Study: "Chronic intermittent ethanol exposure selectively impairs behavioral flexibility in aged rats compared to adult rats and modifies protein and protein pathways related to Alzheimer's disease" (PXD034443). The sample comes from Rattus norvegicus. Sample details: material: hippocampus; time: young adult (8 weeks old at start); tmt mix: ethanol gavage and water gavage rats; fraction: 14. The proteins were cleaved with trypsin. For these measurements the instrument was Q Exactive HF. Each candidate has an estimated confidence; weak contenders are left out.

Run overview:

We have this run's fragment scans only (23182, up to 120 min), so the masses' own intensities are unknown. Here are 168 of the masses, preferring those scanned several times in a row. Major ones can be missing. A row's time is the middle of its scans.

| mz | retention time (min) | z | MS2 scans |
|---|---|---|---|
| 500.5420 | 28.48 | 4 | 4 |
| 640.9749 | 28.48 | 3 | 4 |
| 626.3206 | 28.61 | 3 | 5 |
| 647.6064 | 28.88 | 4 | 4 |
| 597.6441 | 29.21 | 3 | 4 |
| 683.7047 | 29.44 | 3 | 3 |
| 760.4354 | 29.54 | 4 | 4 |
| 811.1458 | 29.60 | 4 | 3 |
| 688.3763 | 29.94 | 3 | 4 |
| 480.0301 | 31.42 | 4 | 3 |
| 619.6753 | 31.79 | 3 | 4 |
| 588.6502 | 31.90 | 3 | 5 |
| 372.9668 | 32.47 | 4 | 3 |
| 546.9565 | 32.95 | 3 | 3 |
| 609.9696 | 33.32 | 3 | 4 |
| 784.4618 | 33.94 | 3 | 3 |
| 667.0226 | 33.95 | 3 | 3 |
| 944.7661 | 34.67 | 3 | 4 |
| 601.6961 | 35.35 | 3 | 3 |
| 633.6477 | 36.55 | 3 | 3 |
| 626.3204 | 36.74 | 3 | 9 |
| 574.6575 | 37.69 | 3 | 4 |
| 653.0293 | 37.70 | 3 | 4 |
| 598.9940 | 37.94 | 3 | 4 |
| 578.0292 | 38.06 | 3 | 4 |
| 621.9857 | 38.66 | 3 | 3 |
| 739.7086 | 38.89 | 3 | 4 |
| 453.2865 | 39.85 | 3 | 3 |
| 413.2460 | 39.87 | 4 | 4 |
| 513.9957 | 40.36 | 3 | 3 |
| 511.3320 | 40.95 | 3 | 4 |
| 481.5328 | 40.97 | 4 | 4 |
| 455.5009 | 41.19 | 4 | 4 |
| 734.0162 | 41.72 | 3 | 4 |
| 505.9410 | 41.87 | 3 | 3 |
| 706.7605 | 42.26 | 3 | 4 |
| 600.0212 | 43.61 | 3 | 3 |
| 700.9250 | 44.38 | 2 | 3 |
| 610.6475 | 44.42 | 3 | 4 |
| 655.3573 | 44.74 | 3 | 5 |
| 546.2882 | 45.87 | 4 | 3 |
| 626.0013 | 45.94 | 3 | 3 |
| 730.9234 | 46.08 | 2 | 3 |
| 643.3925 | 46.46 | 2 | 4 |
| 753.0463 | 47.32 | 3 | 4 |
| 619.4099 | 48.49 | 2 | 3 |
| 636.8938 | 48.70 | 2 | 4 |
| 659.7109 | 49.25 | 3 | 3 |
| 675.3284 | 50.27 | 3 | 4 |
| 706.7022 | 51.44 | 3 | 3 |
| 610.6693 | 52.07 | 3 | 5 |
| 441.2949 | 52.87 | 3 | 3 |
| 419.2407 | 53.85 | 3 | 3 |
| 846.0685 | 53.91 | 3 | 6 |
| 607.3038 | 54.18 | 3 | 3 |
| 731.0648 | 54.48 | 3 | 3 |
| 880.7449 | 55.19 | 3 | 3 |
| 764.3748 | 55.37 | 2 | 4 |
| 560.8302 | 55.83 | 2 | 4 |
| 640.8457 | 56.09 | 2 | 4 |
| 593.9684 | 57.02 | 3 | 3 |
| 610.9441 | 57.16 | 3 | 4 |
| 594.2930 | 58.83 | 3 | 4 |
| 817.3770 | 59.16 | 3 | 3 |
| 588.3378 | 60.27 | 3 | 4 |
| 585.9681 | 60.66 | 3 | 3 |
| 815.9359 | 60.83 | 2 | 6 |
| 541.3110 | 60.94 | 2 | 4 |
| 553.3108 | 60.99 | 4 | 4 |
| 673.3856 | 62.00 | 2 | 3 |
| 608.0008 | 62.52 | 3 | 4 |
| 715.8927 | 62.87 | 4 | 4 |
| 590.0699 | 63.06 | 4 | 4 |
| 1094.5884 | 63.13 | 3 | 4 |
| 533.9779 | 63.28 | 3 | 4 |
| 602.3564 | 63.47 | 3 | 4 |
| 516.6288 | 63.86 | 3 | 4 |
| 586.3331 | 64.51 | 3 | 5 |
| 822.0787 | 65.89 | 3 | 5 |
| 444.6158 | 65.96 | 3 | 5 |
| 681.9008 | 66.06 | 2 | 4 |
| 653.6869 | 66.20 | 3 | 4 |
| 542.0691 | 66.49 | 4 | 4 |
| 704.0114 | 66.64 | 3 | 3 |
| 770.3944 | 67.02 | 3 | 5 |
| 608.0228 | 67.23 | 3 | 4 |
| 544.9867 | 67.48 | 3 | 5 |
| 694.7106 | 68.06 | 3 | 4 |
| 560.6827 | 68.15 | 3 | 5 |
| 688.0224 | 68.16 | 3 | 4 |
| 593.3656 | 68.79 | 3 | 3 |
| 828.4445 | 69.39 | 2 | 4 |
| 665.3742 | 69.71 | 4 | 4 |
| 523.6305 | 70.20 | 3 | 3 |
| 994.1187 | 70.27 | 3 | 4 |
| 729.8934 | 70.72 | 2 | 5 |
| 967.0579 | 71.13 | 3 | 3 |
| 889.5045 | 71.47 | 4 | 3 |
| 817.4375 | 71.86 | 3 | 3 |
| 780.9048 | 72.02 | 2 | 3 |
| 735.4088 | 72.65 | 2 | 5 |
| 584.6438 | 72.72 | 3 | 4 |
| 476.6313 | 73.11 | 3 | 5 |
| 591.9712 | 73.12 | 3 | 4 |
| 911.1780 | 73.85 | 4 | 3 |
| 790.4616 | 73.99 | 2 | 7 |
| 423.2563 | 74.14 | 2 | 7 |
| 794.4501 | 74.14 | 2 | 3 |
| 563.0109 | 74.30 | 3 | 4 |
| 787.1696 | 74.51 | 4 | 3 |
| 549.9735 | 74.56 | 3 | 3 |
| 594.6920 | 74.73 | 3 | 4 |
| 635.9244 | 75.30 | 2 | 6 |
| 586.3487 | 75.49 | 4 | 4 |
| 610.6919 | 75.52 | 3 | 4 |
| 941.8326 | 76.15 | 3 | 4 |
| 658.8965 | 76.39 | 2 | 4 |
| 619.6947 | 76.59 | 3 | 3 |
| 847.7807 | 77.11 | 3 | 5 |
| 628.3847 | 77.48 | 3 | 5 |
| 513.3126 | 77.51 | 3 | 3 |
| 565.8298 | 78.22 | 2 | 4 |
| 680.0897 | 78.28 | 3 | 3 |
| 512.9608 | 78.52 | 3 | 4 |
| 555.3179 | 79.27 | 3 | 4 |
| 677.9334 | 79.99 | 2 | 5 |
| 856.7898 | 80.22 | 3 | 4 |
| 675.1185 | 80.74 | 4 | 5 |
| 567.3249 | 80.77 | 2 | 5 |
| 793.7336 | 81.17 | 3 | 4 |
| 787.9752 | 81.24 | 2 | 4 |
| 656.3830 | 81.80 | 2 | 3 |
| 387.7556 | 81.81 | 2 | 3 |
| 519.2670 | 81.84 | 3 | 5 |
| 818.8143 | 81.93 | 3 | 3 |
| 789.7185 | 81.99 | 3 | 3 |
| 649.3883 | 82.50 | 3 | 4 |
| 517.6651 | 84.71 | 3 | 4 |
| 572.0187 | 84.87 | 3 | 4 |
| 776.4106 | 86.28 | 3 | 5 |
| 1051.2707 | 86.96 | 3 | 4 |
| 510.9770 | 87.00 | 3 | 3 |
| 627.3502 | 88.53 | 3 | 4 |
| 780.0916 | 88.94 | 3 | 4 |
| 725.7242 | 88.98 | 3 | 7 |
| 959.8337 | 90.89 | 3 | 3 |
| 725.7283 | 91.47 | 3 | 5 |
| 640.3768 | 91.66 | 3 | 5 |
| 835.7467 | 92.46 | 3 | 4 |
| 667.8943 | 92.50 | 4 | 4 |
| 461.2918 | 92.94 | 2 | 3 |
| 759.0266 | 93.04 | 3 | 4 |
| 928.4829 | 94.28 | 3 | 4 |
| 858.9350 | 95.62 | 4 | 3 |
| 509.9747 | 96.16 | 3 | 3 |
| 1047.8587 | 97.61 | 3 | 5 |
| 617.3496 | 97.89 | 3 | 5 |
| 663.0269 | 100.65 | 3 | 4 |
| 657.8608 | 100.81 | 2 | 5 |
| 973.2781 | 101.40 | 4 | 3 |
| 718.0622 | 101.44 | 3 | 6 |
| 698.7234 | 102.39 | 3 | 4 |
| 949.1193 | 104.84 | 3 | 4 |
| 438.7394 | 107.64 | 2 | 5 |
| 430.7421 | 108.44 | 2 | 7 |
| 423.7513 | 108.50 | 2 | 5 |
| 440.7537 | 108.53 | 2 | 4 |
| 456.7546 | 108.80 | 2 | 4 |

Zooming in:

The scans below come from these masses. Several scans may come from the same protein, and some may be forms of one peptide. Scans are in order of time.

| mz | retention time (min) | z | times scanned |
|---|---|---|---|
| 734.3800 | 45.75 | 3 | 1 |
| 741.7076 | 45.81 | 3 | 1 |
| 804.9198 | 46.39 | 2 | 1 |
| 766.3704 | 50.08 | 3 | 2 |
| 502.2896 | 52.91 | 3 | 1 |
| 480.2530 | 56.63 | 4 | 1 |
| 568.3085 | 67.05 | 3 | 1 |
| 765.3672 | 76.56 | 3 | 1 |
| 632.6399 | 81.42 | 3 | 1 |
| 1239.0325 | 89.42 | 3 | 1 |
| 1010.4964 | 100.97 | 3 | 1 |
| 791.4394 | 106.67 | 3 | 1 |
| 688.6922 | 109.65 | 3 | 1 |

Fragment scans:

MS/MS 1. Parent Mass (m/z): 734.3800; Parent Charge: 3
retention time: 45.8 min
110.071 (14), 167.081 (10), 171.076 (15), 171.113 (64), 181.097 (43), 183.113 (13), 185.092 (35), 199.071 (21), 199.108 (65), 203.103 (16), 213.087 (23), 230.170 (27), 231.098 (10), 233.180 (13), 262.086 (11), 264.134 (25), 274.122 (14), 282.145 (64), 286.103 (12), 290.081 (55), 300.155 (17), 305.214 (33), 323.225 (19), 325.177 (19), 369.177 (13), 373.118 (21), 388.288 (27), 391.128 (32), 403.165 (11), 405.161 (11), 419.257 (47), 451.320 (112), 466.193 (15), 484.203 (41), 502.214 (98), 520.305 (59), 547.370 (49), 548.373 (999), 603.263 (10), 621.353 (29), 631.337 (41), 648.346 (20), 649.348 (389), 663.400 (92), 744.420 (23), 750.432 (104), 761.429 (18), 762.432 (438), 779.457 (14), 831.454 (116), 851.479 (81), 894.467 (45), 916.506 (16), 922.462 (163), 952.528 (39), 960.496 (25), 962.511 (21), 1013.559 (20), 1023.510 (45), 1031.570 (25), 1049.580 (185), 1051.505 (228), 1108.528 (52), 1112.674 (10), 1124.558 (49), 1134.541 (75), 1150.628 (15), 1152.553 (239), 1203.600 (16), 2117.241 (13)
Matches:
#1 [+304.2071]-NTELC[+57.0215]ETPTTSDPK[+304.2071] (confidence 99%)
Source protein: UBX domain-containing protein 4 (Ubxn4, Q5HZY0)
Peak annotations: 548.373 (y2); 762.432 (b4); 649.348 (b3); 1152.553 (b7); 1051.505 (b6); 1049.580 (y7); 922.462 (b5); 451.320 (y1); 750.432 (y4); 502.214 (internal PTTSD); 663.400 (y3); 851.479 (y5); 1134.541 (b7-H2O); 199.108 (internal TP); 282.145 (internal TPT-H2O); 171.113 (internal TP-CO); 520.305 (b2); 290.081 (internal C[+57.0215]E); 1124.558 (a7); 419.257 (b1); 894.467 (a5); 1023.510 (a6); 181.097 (internal TP-H2O); 631.337 (b3-H2O); 952.528 (y6); 185.092 (internal DP-CO); 305.214 (intact tag); 391.128 (internal C[+57.0215]ET); 621.353 (a3); 1031.570 (y7-H2O); 213.087 (internal DP); 744.420 (b4-H2O); 373.118 (internal C[+57.0215]ET-H2O); 300.155 (internal TPT); 203.103 (internal TT); 1150.628 (y8); 274.122 (internal LC[+57.0215]); 262.086 (internal C[+57.0215]E-CO); 405.161 (internal TTSD); 403.165 (internal ELC[+57.0215]); 231.098 (internal TE)

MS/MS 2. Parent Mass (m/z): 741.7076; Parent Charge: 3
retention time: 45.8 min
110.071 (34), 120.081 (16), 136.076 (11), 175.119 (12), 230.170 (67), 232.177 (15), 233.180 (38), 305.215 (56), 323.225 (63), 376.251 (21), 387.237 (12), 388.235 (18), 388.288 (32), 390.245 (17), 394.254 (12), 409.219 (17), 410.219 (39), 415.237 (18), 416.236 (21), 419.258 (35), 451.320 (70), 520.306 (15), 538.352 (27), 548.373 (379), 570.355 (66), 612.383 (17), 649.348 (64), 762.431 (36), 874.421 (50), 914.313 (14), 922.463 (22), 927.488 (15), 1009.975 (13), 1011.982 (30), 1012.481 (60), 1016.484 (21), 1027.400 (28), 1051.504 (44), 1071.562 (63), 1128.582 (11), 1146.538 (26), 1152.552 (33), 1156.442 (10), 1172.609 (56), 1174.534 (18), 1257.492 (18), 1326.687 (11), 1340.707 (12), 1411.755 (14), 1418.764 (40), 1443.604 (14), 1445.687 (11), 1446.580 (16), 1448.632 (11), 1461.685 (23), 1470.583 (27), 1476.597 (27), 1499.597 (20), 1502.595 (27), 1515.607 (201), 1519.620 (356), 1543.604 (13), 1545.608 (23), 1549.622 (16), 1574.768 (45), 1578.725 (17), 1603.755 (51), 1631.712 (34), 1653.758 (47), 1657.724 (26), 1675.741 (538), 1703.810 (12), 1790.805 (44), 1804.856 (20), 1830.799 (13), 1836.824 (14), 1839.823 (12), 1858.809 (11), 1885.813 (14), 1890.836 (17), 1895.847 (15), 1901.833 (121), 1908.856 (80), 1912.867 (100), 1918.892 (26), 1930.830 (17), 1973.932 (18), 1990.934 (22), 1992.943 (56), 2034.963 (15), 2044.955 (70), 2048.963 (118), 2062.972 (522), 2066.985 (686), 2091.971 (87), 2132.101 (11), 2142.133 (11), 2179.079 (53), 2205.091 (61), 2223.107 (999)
Matches: no reliable match

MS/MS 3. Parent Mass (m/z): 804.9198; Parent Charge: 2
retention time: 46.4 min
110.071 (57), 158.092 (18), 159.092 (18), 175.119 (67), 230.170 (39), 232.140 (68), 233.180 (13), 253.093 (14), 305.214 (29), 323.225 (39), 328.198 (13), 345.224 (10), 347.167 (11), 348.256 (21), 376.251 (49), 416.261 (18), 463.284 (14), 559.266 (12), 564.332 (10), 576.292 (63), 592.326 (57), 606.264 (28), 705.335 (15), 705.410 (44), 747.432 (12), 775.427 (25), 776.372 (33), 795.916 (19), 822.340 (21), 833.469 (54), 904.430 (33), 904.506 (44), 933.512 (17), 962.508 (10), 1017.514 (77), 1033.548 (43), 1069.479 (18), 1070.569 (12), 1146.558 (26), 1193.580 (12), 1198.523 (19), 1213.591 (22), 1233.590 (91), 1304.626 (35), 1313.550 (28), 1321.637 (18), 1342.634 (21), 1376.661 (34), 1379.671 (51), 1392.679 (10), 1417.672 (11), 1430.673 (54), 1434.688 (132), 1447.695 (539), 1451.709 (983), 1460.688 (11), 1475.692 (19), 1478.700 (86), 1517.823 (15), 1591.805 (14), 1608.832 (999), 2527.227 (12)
Matches:
#1 [+304.2071]-ASELQAEC[+57.0215]AGLR (confidence 99%)
Source protein: Fibrinogen C domain containing 1 (Fibcd1, D4ADA1)
Peak annotations: 1608.832 (p); 1233.590 (y11); 1017.514 (y9); 175.119 (y1); 576.292 (y5); 592.326 (b3); 833.469 (b5); 376.251 (b1); 904.506 (b6); 705.410 (b4); 1033.548 (b7); 904.430 (y8); 776.372 (y7); 305.214 (intact tag); 1146.558 (y10); 348.256 (a1); 795.916 (p-H2O++); 416.261 (y4); 1321.637 (b10); 158.092 (y1-NH3); 705.335 (y6); 463.284 (b2); 328.198 (y3-NH3); 1193.580 (b8); 559.266 (y5-NH3); 564.332 (a3); 345.224 (y3)

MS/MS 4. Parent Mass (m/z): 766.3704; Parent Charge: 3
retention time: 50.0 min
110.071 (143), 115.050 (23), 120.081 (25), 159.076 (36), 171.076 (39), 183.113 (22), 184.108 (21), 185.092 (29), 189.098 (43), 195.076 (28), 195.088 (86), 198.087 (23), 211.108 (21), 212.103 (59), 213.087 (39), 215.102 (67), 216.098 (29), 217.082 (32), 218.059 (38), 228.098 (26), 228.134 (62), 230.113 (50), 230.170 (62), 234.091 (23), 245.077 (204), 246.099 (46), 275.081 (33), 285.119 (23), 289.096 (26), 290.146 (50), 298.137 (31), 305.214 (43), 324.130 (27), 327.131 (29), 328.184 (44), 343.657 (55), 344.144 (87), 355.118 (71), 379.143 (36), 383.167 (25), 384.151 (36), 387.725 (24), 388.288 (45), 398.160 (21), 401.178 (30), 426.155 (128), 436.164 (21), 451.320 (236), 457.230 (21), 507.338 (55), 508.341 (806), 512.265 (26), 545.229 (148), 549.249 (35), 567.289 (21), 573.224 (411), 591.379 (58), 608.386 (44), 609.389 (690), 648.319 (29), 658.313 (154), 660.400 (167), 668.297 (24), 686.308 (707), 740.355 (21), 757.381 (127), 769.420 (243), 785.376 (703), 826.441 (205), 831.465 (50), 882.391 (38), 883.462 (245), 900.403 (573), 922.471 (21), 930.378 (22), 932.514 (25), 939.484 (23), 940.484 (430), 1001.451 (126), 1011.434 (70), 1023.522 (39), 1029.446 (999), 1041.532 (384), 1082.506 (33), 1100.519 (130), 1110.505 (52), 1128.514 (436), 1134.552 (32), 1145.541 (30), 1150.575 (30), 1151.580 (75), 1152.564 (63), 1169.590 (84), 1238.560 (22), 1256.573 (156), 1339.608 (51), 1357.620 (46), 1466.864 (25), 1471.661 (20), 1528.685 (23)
Matches:
#1 HGC[+57.0215]AFLVDEVQTGGGC[+57.0215]TGK[+304.2071] (confidence 99%)
Source protein: 4-aminobutyrate aminotransferase, mitochondrial (Abat, P50554)
Peak annotations: 1029.446 (b9); 508.341 (y2); 686.308 (b6); 785.376 (b7); 609.389 (y3); 900.403 (b8); 1128.514 (b10); 940.484 (y7); 573.224 (b5); 1041.532 (y8); 883.462 (y6); 769.420 (y4); 451.320 (y1); 826.441 (y5); 245.077 (internal DE); 1256.573 (b11); 658.313 (a6); 545.229 (a5); 110.071 (imm(H)); 1100.519 (a10); 426.155 (b4); 757.381 (a7); 1001.451 (a9); 344.144 (internal VDE); 195.088 (b2); 1169.590 (y9); 1151.580 (y9-H2O); 355.118 (b3); 1011.434 (b9-H2O); 215.102 (internal VD); 1152.564 (y9-NH3); 228.134 (internal VQ); 212.103 (internal QT-H2O); 591.379 (y3-H2O); 343.657 (b6++); 1110.505 (b10-H2O); 1339.608 (b12-H2O); 230.113 (internal QT); 1357.620 (b12); 328.184 (internal LVD); 305.214 (intact tag); 1023.522 (y8-H2O); 882.391 (b8-H2O); 218.059 (internal GC[+57.0215]); 159.076 (internal TG); 379.143 (internal C[+57.0215]AF); 275.081 (internal GGC[+57.0215]); 217.082 (internal DE-CO); 216.098 (internal TGG); 289.096 (internal GC[+57.0215]A); 512.265 (y8-H2O++); 120.081 (imm(F)); 668.297 (b6-H2O); 198.087 (internal TGG-H2O); 115.050 (internal GG); 1528.685 (b15); 1238.560 (b11-H2O); 457.230 (internal LVDE); 436.164 (internal GC[+57.0215]AF); 398.160 (a4); 922.471 (y7-H2O); 1471.661 (b14)

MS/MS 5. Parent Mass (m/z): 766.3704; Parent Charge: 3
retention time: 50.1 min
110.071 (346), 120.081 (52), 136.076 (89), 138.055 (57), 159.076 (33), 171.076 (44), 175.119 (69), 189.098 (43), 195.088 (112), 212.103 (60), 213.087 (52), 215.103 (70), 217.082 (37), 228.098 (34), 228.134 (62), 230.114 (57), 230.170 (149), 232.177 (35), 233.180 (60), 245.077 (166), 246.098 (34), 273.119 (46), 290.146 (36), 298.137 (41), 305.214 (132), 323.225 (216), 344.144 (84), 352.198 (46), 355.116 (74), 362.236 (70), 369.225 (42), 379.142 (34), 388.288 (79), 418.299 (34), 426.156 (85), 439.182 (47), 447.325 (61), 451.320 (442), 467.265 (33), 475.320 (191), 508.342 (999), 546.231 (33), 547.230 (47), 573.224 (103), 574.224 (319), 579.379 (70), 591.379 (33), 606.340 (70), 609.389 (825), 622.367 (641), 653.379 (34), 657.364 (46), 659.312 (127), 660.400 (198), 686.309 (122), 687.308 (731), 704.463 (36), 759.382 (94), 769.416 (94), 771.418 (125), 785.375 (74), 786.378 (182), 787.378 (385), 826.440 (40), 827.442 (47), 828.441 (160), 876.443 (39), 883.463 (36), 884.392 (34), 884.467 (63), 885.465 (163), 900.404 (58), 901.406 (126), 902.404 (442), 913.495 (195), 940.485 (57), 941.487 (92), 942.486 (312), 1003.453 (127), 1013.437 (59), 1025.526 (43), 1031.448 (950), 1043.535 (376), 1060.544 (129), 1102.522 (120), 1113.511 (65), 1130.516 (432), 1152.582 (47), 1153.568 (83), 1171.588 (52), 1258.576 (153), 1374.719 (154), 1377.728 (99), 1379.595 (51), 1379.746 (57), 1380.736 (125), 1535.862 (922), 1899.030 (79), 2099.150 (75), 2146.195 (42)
The same precursor as scan 4 and at about the same time. Recurring here: scan 4's b8, y1, y2, y3, y4, y5, y6 and y7.
Matches:
#1 HGC[+57.0215]AFLVDEVQTGGGC[+57.0215]TGK[+304.2071] (confidence 98%)
Source protein: 4-aminobutyrate aminotransferase, mitochondrial (Abat, P50554)
Peak annotations: 508.342 (y2); 609.389 (y3); 451.320 (y1); 110.071 (imm(H)); 305.214 (intact tag); 686.309 (b6); 195.088 (b2); 573.224 (b5); 769.416 (y4); 426.156 (b4); 344.144 (internal VDE); 355.116 (b3); 785.375 (b7); 900.404 (b8); 940.485 (y7); 120.081 (imm(F)); 273.119 (internal TGGG); 826.440 (y5); 883.463 (y6); 379.142 (internal C[+57.0215]AF); 591.379 (y3-H2O)

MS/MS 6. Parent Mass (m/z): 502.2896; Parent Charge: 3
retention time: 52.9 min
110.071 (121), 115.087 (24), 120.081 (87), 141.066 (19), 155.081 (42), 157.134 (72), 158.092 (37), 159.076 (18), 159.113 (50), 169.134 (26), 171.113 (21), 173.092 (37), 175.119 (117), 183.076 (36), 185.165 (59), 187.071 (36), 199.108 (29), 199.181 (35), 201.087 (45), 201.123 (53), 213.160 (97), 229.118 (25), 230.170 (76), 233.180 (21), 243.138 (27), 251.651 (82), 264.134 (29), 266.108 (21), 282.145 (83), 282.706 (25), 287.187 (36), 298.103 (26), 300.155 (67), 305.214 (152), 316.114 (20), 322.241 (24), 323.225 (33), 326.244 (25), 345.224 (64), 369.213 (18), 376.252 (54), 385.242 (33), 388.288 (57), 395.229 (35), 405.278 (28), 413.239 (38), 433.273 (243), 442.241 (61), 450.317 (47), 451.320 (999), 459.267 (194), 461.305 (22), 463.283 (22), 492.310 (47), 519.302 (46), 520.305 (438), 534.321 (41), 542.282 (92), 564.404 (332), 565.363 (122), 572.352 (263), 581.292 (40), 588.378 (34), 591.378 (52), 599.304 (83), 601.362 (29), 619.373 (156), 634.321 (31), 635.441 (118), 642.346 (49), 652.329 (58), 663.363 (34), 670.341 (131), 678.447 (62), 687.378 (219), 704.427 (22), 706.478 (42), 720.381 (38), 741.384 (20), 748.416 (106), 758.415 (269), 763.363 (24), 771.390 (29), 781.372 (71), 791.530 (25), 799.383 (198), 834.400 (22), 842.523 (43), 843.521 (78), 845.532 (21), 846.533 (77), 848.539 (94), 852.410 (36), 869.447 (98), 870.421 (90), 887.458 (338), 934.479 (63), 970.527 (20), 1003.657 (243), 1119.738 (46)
Matches:
#1 [+304.2071]-MMMTAALK[+304.2071] (confidence 50%)
Source protein: Uncharacterized protein RGD1309188_predicted (Timm29, A6JNT6), if the peptide is right
Peak annotations: 451.320 (y1); 564.404 (y2); 799.383 (b4); 305.214 (intact tag); 670.341 (a3); 635.441 (y3); 870.421 (b5); 781.372 (b4-H2O); 706.478 (y4); 852.410 (b5-H2O); 771.390 (a4); 282.706 (y2++)

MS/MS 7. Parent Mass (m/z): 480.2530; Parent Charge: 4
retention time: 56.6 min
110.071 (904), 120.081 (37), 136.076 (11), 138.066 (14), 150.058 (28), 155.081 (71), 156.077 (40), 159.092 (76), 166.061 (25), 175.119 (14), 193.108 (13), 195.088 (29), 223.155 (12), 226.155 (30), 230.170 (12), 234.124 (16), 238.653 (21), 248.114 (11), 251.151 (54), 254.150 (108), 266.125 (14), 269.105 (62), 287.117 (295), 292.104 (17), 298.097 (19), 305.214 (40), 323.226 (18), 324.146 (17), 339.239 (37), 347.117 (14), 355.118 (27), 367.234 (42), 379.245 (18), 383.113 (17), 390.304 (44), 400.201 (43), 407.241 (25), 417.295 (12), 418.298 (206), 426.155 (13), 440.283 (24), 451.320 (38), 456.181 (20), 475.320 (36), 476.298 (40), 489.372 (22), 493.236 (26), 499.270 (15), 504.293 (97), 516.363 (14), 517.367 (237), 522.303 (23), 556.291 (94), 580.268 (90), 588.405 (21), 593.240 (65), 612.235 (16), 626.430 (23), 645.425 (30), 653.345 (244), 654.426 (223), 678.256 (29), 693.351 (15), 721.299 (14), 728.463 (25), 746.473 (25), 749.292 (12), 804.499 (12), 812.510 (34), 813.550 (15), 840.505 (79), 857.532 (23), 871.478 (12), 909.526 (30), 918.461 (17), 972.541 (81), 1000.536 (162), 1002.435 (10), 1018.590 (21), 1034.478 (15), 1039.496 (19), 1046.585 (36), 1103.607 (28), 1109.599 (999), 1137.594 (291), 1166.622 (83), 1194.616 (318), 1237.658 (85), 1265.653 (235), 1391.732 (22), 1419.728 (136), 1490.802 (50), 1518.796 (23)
Matches:
#1 [+304.2071]-LVHWC[+57.0215]HGAPGVIHM (confidence 99%)
Source protein: LanC like glutathione S-transferase 2 (Lancl2, A0ABK0LJ32)
Peak annotations: 1109.599 (a6); 110.071 (imm(H)); 1194.616 (b7); 287.117 (y2); 1137.594 (b6); 653.345 (y6); 517.367 (b2); 1265.653 (b8); 654.426 (b3); 418.298 (b1); 1000.536 (b5); 1419.728 (b10); 254.150 (internal PGV); 504.293 (internal PGVIH); 556.291 (y5); 1237.658 (a8); 1166.622 (a7); 972.541 (a5); 840.505 (b4); 159.092 (imm(W)); 155.081 (internal PG); 269.105 (y2-H2O); 251.151 (internal IH); 1490.802 (a11); 390.304 (a1); 400.201 (y3); 367.234 (internal PGVI); 305.214 (intact tag); 812.510 (a4); 195.088 (internal HG); 150.058 (y1); 355.118 (internal C[+57.0215]HG); 407.241 (internal GVIH); 1518.796 (b11); 626.430 (a3); 489.372 (a2); 1391.732 (a10); 298.097 (internal C[+57.0215]H); 324.146 (internal HW); 918.461 (y9); 499.270 (y4); 266.125 (internal HGA); 347.117 (internal WC[+57.0215]); 426.155 (internal C[+57.0215]HGA); 223.155 (internal IH-CO)

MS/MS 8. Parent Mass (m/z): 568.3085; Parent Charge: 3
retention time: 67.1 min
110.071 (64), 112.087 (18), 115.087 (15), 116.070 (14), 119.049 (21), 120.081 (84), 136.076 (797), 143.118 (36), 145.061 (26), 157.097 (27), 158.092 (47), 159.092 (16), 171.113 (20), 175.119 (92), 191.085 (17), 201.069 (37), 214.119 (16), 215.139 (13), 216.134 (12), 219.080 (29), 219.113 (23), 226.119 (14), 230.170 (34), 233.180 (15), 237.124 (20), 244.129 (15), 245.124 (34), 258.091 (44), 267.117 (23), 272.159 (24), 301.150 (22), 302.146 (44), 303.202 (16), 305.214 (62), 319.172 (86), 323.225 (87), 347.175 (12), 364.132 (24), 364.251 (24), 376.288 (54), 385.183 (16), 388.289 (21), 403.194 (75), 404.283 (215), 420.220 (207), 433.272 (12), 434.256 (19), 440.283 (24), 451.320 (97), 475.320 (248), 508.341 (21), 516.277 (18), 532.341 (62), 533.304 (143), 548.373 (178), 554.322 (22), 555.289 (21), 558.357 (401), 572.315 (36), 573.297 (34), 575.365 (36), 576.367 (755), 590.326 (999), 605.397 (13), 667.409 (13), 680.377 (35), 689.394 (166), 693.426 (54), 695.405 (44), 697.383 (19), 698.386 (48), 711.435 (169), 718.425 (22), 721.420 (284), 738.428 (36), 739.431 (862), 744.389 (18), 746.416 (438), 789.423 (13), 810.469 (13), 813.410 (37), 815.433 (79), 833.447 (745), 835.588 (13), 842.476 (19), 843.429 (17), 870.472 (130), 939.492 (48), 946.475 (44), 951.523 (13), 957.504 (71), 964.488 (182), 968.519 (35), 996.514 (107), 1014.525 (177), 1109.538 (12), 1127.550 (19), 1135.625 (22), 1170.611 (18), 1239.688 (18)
Matches:
#1 [+304.2071]-VATYMSGVGLTGSR (confidence 99%)
Source protein: Uridine diphosphate glucose pyrophosphatase NUDT14 (Nudt14, D4A1D4)
Peak annotations: 590.326 (y6); 739.431 (b4); 136.076 (imm(Y)); 576.367 (b3); 833.447 (y9); 746.416 (y8); 558.357 (b3-H2O); 721.420 (b4-H2O); 475.320 (b2); 404.283 (b1); 420.220 (y4); 964.488 (y10); 548.373 (a3); 1014.525 (b7); 711.435 (a4); 689.394 (y7); 533.304 (y5); 870.472 (b5); 996.514 (b7-H2O); 175.119 (y1); 319.172 (y3); 815.433 (y9-H2O); 403.194 (y4-NH3); 957.504 (b6); 305.214 (intact tag); 376.288 (a1); 939.492 (b6-H2O); 158.092 (y1-NH3); 946.475 (y10-H2O); 302.146 (y3-NH3); 201.069 (internal MS-H2O); 143.118 (internal GL-CO); 572.315 (y6-H2O); 573.297 (y6-NH3); 245.124 (y2-NH3); 219.080 (internal MS); 157.097 (internal GV); 145.061 (internal SG); 272.159 (internal GLT); 301.150 (internal SGVG); 171.113 (internal GL); 1127.550 (y11); 842.476 (a5); 1170.611 (b9); 516.277 (y5-NH3); 112.087 (imm(R-NH3)); 191.085 (internal MS-CO); 214.119 (internal GVG); 244.129 (internal SGV); 226.119 (internal SGV-H2O); 215.139 (internal LT); 1109.538 (y11-H2O)

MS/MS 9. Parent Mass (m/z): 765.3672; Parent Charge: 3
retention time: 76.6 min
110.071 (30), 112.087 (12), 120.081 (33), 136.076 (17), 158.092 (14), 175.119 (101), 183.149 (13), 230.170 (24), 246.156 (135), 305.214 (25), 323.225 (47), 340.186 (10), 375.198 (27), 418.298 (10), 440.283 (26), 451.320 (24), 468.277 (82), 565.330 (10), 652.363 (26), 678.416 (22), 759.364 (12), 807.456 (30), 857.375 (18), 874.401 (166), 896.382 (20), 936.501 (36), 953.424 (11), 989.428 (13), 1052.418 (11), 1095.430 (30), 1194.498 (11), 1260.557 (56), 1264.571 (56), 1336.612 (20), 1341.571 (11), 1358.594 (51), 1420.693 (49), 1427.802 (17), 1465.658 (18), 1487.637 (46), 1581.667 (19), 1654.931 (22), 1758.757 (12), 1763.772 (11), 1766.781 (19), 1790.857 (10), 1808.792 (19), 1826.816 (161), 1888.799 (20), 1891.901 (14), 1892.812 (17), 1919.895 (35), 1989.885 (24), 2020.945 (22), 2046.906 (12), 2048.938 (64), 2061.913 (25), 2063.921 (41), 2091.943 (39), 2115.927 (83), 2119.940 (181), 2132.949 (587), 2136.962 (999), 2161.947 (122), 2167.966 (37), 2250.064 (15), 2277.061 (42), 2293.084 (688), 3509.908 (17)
Matches:
#1 [+304.2071]-YPLEEFVTDNQQEEAR with a sodium ion in place of a proton (+21.982 Da); the site is not settled (confidence 90%)
Source protein: 4-aminobutyrate aminotransferase, mitochondrial (Abat, P50554)
Peak annotations: 874.401 (y7); 1826.816 (y15); 246.156 (y2); 175.119 (y1); 468.277 (b1); 2048.938 (b14); 1420.693 (b9); 1487.637 (y12); 1919.895 (b13); 120.081 (imm(F)); 807.456 (b4); 375.198 (y3); 440.283 (a1); 305.214 (intact tag); 2020.945 (a14); 678.416 (b3); 1336.612 (y11); 1808.792 (y15-H2O); 857.375 (y7-NH3); 136.076 (imm(Y)); 1891.901 (a13); 158.092 (y1-NH3); 989.428 (y8); 759.364 (p-H2O+++); 112.087 (imm(R-NH3)); 1790.857 (b12); 340.186 (internal PLE); 565.330 (b2)

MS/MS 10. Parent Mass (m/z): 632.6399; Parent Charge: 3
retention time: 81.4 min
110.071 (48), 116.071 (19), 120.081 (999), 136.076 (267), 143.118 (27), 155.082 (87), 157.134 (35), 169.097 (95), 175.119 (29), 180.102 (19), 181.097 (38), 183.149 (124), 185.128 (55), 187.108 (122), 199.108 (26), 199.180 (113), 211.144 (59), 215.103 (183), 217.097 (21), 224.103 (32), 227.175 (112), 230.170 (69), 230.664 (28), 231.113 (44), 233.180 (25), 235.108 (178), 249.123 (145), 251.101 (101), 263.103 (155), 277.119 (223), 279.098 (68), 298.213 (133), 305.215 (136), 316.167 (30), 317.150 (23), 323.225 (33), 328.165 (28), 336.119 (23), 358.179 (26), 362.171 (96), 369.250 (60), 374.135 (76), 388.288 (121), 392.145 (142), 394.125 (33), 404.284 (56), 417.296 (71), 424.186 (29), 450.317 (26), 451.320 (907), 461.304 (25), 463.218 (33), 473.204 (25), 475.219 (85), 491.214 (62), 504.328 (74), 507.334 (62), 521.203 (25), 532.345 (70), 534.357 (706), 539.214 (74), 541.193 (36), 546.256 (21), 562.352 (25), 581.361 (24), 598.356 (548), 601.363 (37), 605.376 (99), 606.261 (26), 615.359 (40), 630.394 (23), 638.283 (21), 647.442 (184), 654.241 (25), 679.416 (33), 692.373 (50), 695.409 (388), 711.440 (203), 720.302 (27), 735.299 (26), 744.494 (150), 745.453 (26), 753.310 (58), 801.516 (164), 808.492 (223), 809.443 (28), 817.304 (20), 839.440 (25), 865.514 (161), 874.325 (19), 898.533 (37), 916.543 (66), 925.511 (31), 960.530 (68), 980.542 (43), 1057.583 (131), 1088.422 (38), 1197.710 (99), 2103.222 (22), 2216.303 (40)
Matches:
#1 VDFEFDYDGPLM[+15.9949]K[+304.2071] (confidence 99%)
Source protein: 4-aminobutyrate aminotransferase, mitochondrial (Abat, P50554)
Peak annotations: 120.081 (imm(F)); 451.320 (y1); 534.357 (y2-CH4SO); 598.356 (y2); 136.076 (imm(Y)); 808.492 (y4); 711.440 (y3); 647.442 (y3-CH4SO); 215.103 (b2); 801.516 (y5-CH4SO); 865.514 (y5); 744.494 (y4-CH4SO); 392.145 (internal DFE); 305.215 (intact tag); 187.108 (a2); 362.171 (b3); 374.135 (internal DFE-H2O); 539.214 (internal DFEF); 916.543 (y6-CH4SO); 491.214 (b4); 753.310 (b6); 980.542 (y6); 1088.422 (b9); 541.193 (internal FDYD); 394.125 (internal DYD); 463.218 (a4); 424.186 (internal FEF); 735.299 (b6-H2O); 358.179 (internal PLM[+15.9949]); 473.204 (b4-H2O); 336.119 (internal YDG); 638.283 (b5)

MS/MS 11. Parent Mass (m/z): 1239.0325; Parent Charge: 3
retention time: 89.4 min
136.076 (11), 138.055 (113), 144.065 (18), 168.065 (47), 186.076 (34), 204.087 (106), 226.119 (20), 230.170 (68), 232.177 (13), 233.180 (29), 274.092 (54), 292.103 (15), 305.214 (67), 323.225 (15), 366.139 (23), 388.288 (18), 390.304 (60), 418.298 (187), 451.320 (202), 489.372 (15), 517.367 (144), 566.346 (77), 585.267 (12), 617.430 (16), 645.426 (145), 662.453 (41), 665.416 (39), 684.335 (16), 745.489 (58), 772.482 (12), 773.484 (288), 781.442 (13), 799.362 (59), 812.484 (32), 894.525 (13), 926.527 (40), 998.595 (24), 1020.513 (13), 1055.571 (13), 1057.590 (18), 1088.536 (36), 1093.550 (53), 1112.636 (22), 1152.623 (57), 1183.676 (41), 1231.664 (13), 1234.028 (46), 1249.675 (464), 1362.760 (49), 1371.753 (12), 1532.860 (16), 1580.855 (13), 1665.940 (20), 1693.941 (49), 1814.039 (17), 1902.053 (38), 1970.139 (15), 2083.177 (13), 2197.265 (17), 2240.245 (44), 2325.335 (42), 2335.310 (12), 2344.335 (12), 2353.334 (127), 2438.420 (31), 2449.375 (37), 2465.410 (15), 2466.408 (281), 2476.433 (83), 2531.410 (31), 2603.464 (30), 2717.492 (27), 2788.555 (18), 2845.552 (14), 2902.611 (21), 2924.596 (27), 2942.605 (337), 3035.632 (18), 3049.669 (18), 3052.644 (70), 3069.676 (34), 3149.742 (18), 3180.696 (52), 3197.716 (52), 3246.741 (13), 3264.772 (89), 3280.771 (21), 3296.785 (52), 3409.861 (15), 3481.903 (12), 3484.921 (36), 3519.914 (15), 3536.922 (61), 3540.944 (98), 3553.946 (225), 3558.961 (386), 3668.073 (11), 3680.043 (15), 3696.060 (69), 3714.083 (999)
Matches:
#1 [+304.2071]-LVQQPQNASTFINRPALGILPPENFVDK[+304.2071] (confidence 99%)
Source protein: 4-aminobutyrate aminotransferase, mitochondrial (Abat, P50554)
Peak annotations: 1249.675 (y8); 2942.605 (y24); 773.484 (b4); 2466.408 (b20); 451.320 (y1); 418.298 (b1); 645.426 (b3); 517.367 (b2); 2353.334 (b19); 3264.772 (b27); 566.346 (y2); 3052.644 (y25-H2O); 305.214 (intact tag); 390.304 (a1); 745.489 (a4); 1152.623 (y7); 3180.696 (y26-H2O); 1362.760 (y9); 2240.245 (b18); 2325.335 (a19); 1183.676 (b8); 926.527 (y5); 665.416 (y3); 1902.053 (b14); 2449.375 (b20-NH3); 812.484 (y4); 2438.420 (a20); 2603.464 (y21); 2924.596 (y24-H2O); 2717.492 (y22); 998.595 (b6); 1112.636 (b7); 3280.771 (y27-NH3); 226.119 (internal QP); 3149.742 (b26); 2197.265 (y17); 1814.039 (y14); 684.335 (internal PPENFV); 1532.860 (y11); 617.430 (a3); 489.372 (a2); 1970.139 (y15); 2845.552 (y23); 1055.571 (y6); 3246.741 (b27-H2O); 1231.664 (y8-H2O); 585.267 (internal PPENF); 2344.335 (y18); 1371.753 (b10); 2335.310 (b19-H2O)

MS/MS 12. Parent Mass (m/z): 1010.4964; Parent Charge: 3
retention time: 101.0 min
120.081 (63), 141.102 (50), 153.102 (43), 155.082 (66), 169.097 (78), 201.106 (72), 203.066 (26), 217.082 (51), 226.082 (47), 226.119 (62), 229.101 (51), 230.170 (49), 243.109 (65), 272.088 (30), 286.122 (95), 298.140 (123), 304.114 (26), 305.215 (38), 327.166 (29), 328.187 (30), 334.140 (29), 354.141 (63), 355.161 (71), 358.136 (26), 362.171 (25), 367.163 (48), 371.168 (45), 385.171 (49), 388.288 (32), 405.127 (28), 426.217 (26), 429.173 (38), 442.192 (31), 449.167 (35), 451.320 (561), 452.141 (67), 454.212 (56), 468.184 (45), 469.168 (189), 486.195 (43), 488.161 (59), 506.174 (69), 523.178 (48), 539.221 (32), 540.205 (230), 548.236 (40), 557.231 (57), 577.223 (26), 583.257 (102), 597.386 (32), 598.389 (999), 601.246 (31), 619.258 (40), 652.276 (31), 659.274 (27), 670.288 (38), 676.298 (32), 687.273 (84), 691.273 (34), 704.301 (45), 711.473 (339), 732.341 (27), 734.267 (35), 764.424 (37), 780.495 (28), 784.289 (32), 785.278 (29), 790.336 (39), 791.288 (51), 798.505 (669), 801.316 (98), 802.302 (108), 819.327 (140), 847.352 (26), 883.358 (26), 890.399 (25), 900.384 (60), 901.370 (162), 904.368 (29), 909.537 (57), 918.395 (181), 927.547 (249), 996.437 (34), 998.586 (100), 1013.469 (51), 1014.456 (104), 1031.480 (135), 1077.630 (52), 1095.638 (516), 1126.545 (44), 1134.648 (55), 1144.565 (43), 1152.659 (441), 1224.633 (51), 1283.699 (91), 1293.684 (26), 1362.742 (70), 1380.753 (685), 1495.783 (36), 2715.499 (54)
Matches:
#1 QNQDAFDVIITDSSDPMGPAESLFK[+304.2071] (confidence 99%)
Source protein: Spermidine synthase (Srm, M0RCX8)
Peak annotations: 598.389 (y2); 1380.753 (y10); 798.505 (y4); 451.320 (y1); 1095.638 (y7); 1152.659 (y8); 711.473 (y3); 927.547 (y5); 540.205 (b5-NH3); 469.168 (b4-NH3); 918.395 (b8); 901.370 (b8-NH3); 819.327 (b7); 1031.480 (b9); 298.140 (internal PAE); 802.302 (b7-NH3); 1014.456 (b9-NH3); 583.257 (internal PMGPAE); 998.586 (y6); 801.316 (b7-H2O); 286.122 (internal PMG); 1283.699 (y9); 687.273 (b6-NH3); 169.097 (internal PA); 201.106 (internal PM-CO); 355.161 (internal GPAE); 1362.742 (y10-H2O); 155.082 (internal GP); 243.109 (b2); 354.141 (b3-NH3); 120.081 (imm(F)); 226.119 (internal GPA); 900.384 (b8-H2O); 909.537 (y5-H2O); 557.231 (b5); 454.212 (internal PMGPA); 1134.648 (y8-H2O); 1077.630 (y7-H2O); 229.101 (internal PM); 1013.469 (b9-H2O); 217.082 (internal TD); 141.102 (internal PA-CO); 385.171 (internal PAES); 226.082 (b2-NH3); 468.184 (b4-H2O); 704.301 (b6); 371.168 (b3); 1126.545 (b10-H2O); 486.195 (b4); 1144.565 (b10); 429.173 (internal NQDA); 305.215 (intact tag); 1495.783 (y11); 449.167 (internal DAFD); 539.221 (b5-H2O); 328.187 (internal DVI); 334.140 (internal DAF); 405.127 (internal DSSD); 780.495 (y4-H2O); 203.066 (internal DS); 358.136 (internal NQD); 304.114 (internal TDS); 890.399 (a8); 362.171 (internal FDV)

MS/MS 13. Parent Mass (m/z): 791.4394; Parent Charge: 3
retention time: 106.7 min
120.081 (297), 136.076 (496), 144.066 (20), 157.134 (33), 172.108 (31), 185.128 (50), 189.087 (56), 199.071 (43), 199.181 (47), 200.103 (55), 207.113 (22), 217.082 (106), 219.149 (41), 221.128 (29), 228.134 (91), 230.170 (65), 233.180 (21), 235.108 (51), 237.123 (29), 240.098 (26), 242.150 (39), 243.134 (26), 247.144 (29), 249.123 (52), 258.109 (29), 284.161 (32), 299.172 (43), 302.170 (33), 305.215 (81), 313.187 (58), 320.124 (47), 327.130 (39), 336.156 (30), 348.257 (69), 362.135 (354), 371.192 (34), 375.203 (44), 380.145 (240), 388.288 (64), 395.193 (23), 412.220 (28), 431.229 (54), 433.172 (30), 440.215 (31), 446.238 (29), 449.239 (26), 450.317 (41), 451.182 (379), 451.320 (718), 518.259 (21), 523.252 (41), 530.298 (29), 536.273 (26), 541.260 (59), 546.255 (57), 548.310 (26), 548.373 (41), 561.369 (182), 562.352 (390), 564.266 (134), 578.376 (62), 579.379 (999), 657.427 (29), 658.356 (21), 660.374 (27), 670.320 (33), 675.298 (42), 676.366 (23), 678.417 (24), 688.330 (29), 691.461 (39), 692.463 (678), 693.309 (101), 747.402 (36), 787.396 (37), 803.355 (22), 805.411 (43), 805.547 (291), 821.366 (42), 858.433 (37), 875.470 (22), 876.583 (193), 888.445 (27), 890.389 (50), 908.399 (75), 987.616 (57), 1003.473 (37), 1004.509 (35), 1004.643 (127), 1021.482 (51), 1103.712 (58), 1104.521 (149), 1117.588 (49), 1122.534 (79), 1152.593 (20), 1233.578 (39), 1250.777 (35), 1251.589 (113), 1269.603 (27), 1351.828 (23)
Matches:
#1 DTYALEQSLTFVQALIQK[+304.2071] (confidence 99%)
Source protein: Metabotropic glutamate receptor 7 (Grm7, P35400)
Peak annotations: 579.379 (y2); 451.320 (y1); 692.463 (y3); 136.076 (imm(Y)); 562.352 (y2-NH3); 451.182 (b4); 362.135 (b3-H2O); 120.081 (imm(F)); 805.547 (y4); 380.145 (b3); 876.583 (y5); 561.369 (y2-H2O); 1104.521 (b10-H2O); 564.266 (b5); 1004.643 (y6); 1251.589 (b11-H2O); 217.082 (b2); 693.309 (b6); 228.134 (internal VQ); 305.215 (intact tag); 1122.534 (b10); 908.399 (b8); 1103.712 (y7); 313.187 (internal QAL); 987.616 (y6-NH3); 546.255 (b5-H2O); 189.087 (a2); 200.103 (internal QA); 249.123 (internal TF); 235.108 (internal YA); 1021.482 (b9); 185.128 (internal AL); 890.389 (b8-H2O); 375.203 (internal FVQ); 199.071 (b2-H2O); 299.172 (internal VQA); 675.298 (b6-H2O); 821.366 (b7); 219.149 (internal FV-CO); 242.150 (internal IQ); 1003.473 (b9-H2O); 1250.777 (y8); 371.192 (internal LEQ); 302.170 (internal SLT); 157.134 (internal AL-CO); 284.161 (internal SLT-H2O); 172.108 (internal QA-CO); 433.172 (b4-H2O); 336.156 (internal TYA); 258.109 (internal EQ); 221.128 (internal TF-CO); 247.144 (internal FV); 446.238 (internal FVQA); 1269.603 (b11); 240.098 (internal EQ-H2O); 536.273 (a5); 243.134 (internal LE); 449.239 (internal TYAL); 1351.828 (y9); 803.355 (b7-H2O); 207.113 (internal YA-CO)

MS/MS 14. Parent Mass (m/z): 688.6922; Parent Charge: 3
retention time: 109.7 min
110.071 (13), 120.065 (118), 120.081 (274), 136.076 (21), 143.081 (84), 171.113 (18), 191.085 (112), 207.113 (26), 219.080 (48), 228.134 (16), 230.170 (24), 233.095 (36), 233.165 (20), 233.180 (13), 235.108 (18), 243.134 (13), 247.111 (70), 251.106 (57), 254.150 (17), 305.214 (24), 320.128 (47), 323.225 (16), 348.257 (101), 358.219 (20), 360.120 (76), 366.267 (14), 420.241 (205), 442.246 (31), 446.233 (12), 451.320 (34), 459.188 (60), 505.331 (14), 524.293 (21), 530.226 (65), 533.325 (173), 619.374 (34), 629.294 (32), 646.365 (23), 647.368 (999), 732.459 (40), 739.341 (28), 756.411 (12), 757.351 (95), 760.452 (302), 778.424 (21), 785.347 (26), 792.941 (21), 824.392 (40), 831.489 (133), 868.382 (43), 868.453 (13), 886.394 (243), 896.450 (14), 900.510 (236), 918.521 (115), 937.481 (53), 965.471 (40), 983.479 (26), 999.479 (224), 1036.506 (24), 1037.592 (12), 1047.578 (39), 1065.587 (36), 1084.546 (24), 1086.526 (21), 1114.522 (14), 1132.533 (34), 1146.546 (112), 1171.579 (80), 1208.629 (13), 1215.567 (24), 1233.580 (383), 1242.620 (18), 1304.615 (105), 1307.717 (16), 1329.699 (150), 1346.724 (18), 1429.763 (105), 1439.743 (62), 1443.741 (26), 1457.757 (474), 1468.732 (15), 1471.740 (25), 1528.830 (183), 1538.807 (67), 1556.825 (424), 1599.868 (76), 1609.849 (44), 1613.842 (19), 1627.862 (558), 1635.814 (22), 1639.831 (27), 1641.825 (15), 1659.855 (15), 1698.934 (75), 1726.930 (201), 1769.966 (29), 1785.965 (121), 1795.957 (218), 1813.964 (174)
Matches:
#1 [+304.2071]-DINLASFIEQVAVSMT, carrying a sodium ion in place of a proton (+21.982 Da) at an undetermined site (confidence 90%)
Source protein: Pterin-4-alpha-carbinolamine dehydratase (Pcbd1, P61459)
Peak annotations: 647.368 (b3); 1627.862 (b12); 1457.757 (b10); 1556.825 (b11); 1233.580 (y11); 760.452 (b4); 120.081 (imm(F)); 886.394 (y8); 900.510 (b6-H2O); 999.479 (y9); 1795.957 (b14-H2O); 420.241 (b1); 1726.930 (b13); 1528.830 (a11); 1813.964 (b14); 533.325 (b2); 1329.699 (b9); 831.489 (b5); 1785.965 (a14); 120.065 (y1); 918.521 (b6); 191.085 (internal SM-CO); 1146.546 (y10); 1429.763 (a10); 1304.615 (y12); 1599.868 (a12); 1698.934 (a13); 1538.807 (b11-H2O); 1439.743 (b10-H2O); 251.106 (y2); 219.080 (internal SM); 320.128 (y3-H2O); 1609.849 (b12-H2O); 868.382 (y8-H2O); 732.459 (a4); 1047.578 (b7-H2O); 233.095 (y2-H2O); 1065.587 (b7); 619.374 (a3); 207.113 (internal SF-CO); 305.214 (intact tag); 1215.567 (y11-H2O); 235.108 (internal SF); 171.113 (internal VA); 228.134 (internal IN); 505.331 (a2); 1037.592 (a7)

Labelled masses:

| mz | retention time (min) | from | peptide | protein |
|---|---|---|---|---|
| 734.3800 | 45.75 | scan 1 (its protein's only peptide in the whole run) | [+304.2071]-NTELC[+57.0215]ETPTTSDPK[+304.2071] | Ubxn4 (rests on one peptide) |
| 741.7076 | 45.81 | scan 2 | not assigned | - |
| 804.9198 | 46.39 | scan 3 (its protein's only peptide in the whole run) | [+304.2071]-ASELQAEC[+57.0215]AGLR | Fibcd1 (rests on one peptide) |
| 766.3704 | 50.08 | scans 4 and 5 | HGC[+57.0215]AFLVDEVQTGGGC[+57.0215]TGK[+304.2071] | Abat |
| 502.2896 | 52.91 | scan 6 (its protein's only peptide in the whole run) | [+304.2071]-MMMTAALK[+304.2071] (uncertain) | Timm29, if the peptide is right (rests on one peptide) |
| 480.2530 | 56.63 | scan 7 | [+304.2071]-LVHWC[+57.0215]HGAPGVIHM | Lancl2 |
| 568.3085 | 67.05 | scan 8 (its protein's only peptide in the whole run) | [+304.2071]-VATYMSGVGLTGSR | Nudt14 (rests on one peptide) |
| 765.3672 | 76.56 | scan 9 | [+304.2071]-YPLEEFVTDNQQEEAR + a sodium ion in place of a proton (+21.982 Da) (site open) | Abat |
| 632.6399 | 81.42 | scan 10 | VDFEFDYDGPLM[+15.9949]K[+304.2071] | Abat |
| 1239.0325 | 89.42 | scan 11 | [+304.2071]-LVQQPQNASTFINRPALGILPPENFVDK[+304.2071] | Abat |
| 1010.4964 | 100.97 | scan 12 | QNQDAFDVIITDSSDPMGPAESLFK[+304.2071] | Srm |
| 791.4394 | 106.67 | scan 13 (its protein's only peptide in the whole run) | DTYALEQSLTFVQALIQK[+304.2071] | Grm7 (rests on one peptide) |
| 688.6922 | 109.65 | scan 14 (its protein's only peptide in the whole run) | [+304.2071]-DINLASFIEQVAVSMT plus a sodium ion in place of a proton (+21.982 Da), site not determined | Pcbd1 (rests on one peptide) |

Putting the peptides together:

- Scans 4, 5, 9, 10 and 11: 4 peptides of 4-aminobutyrate aminotransferase, mitochondrial (Abat, P50554). These scans cover residues 35-47, 115-142, 253-268 and 319-337 of its 500 residues.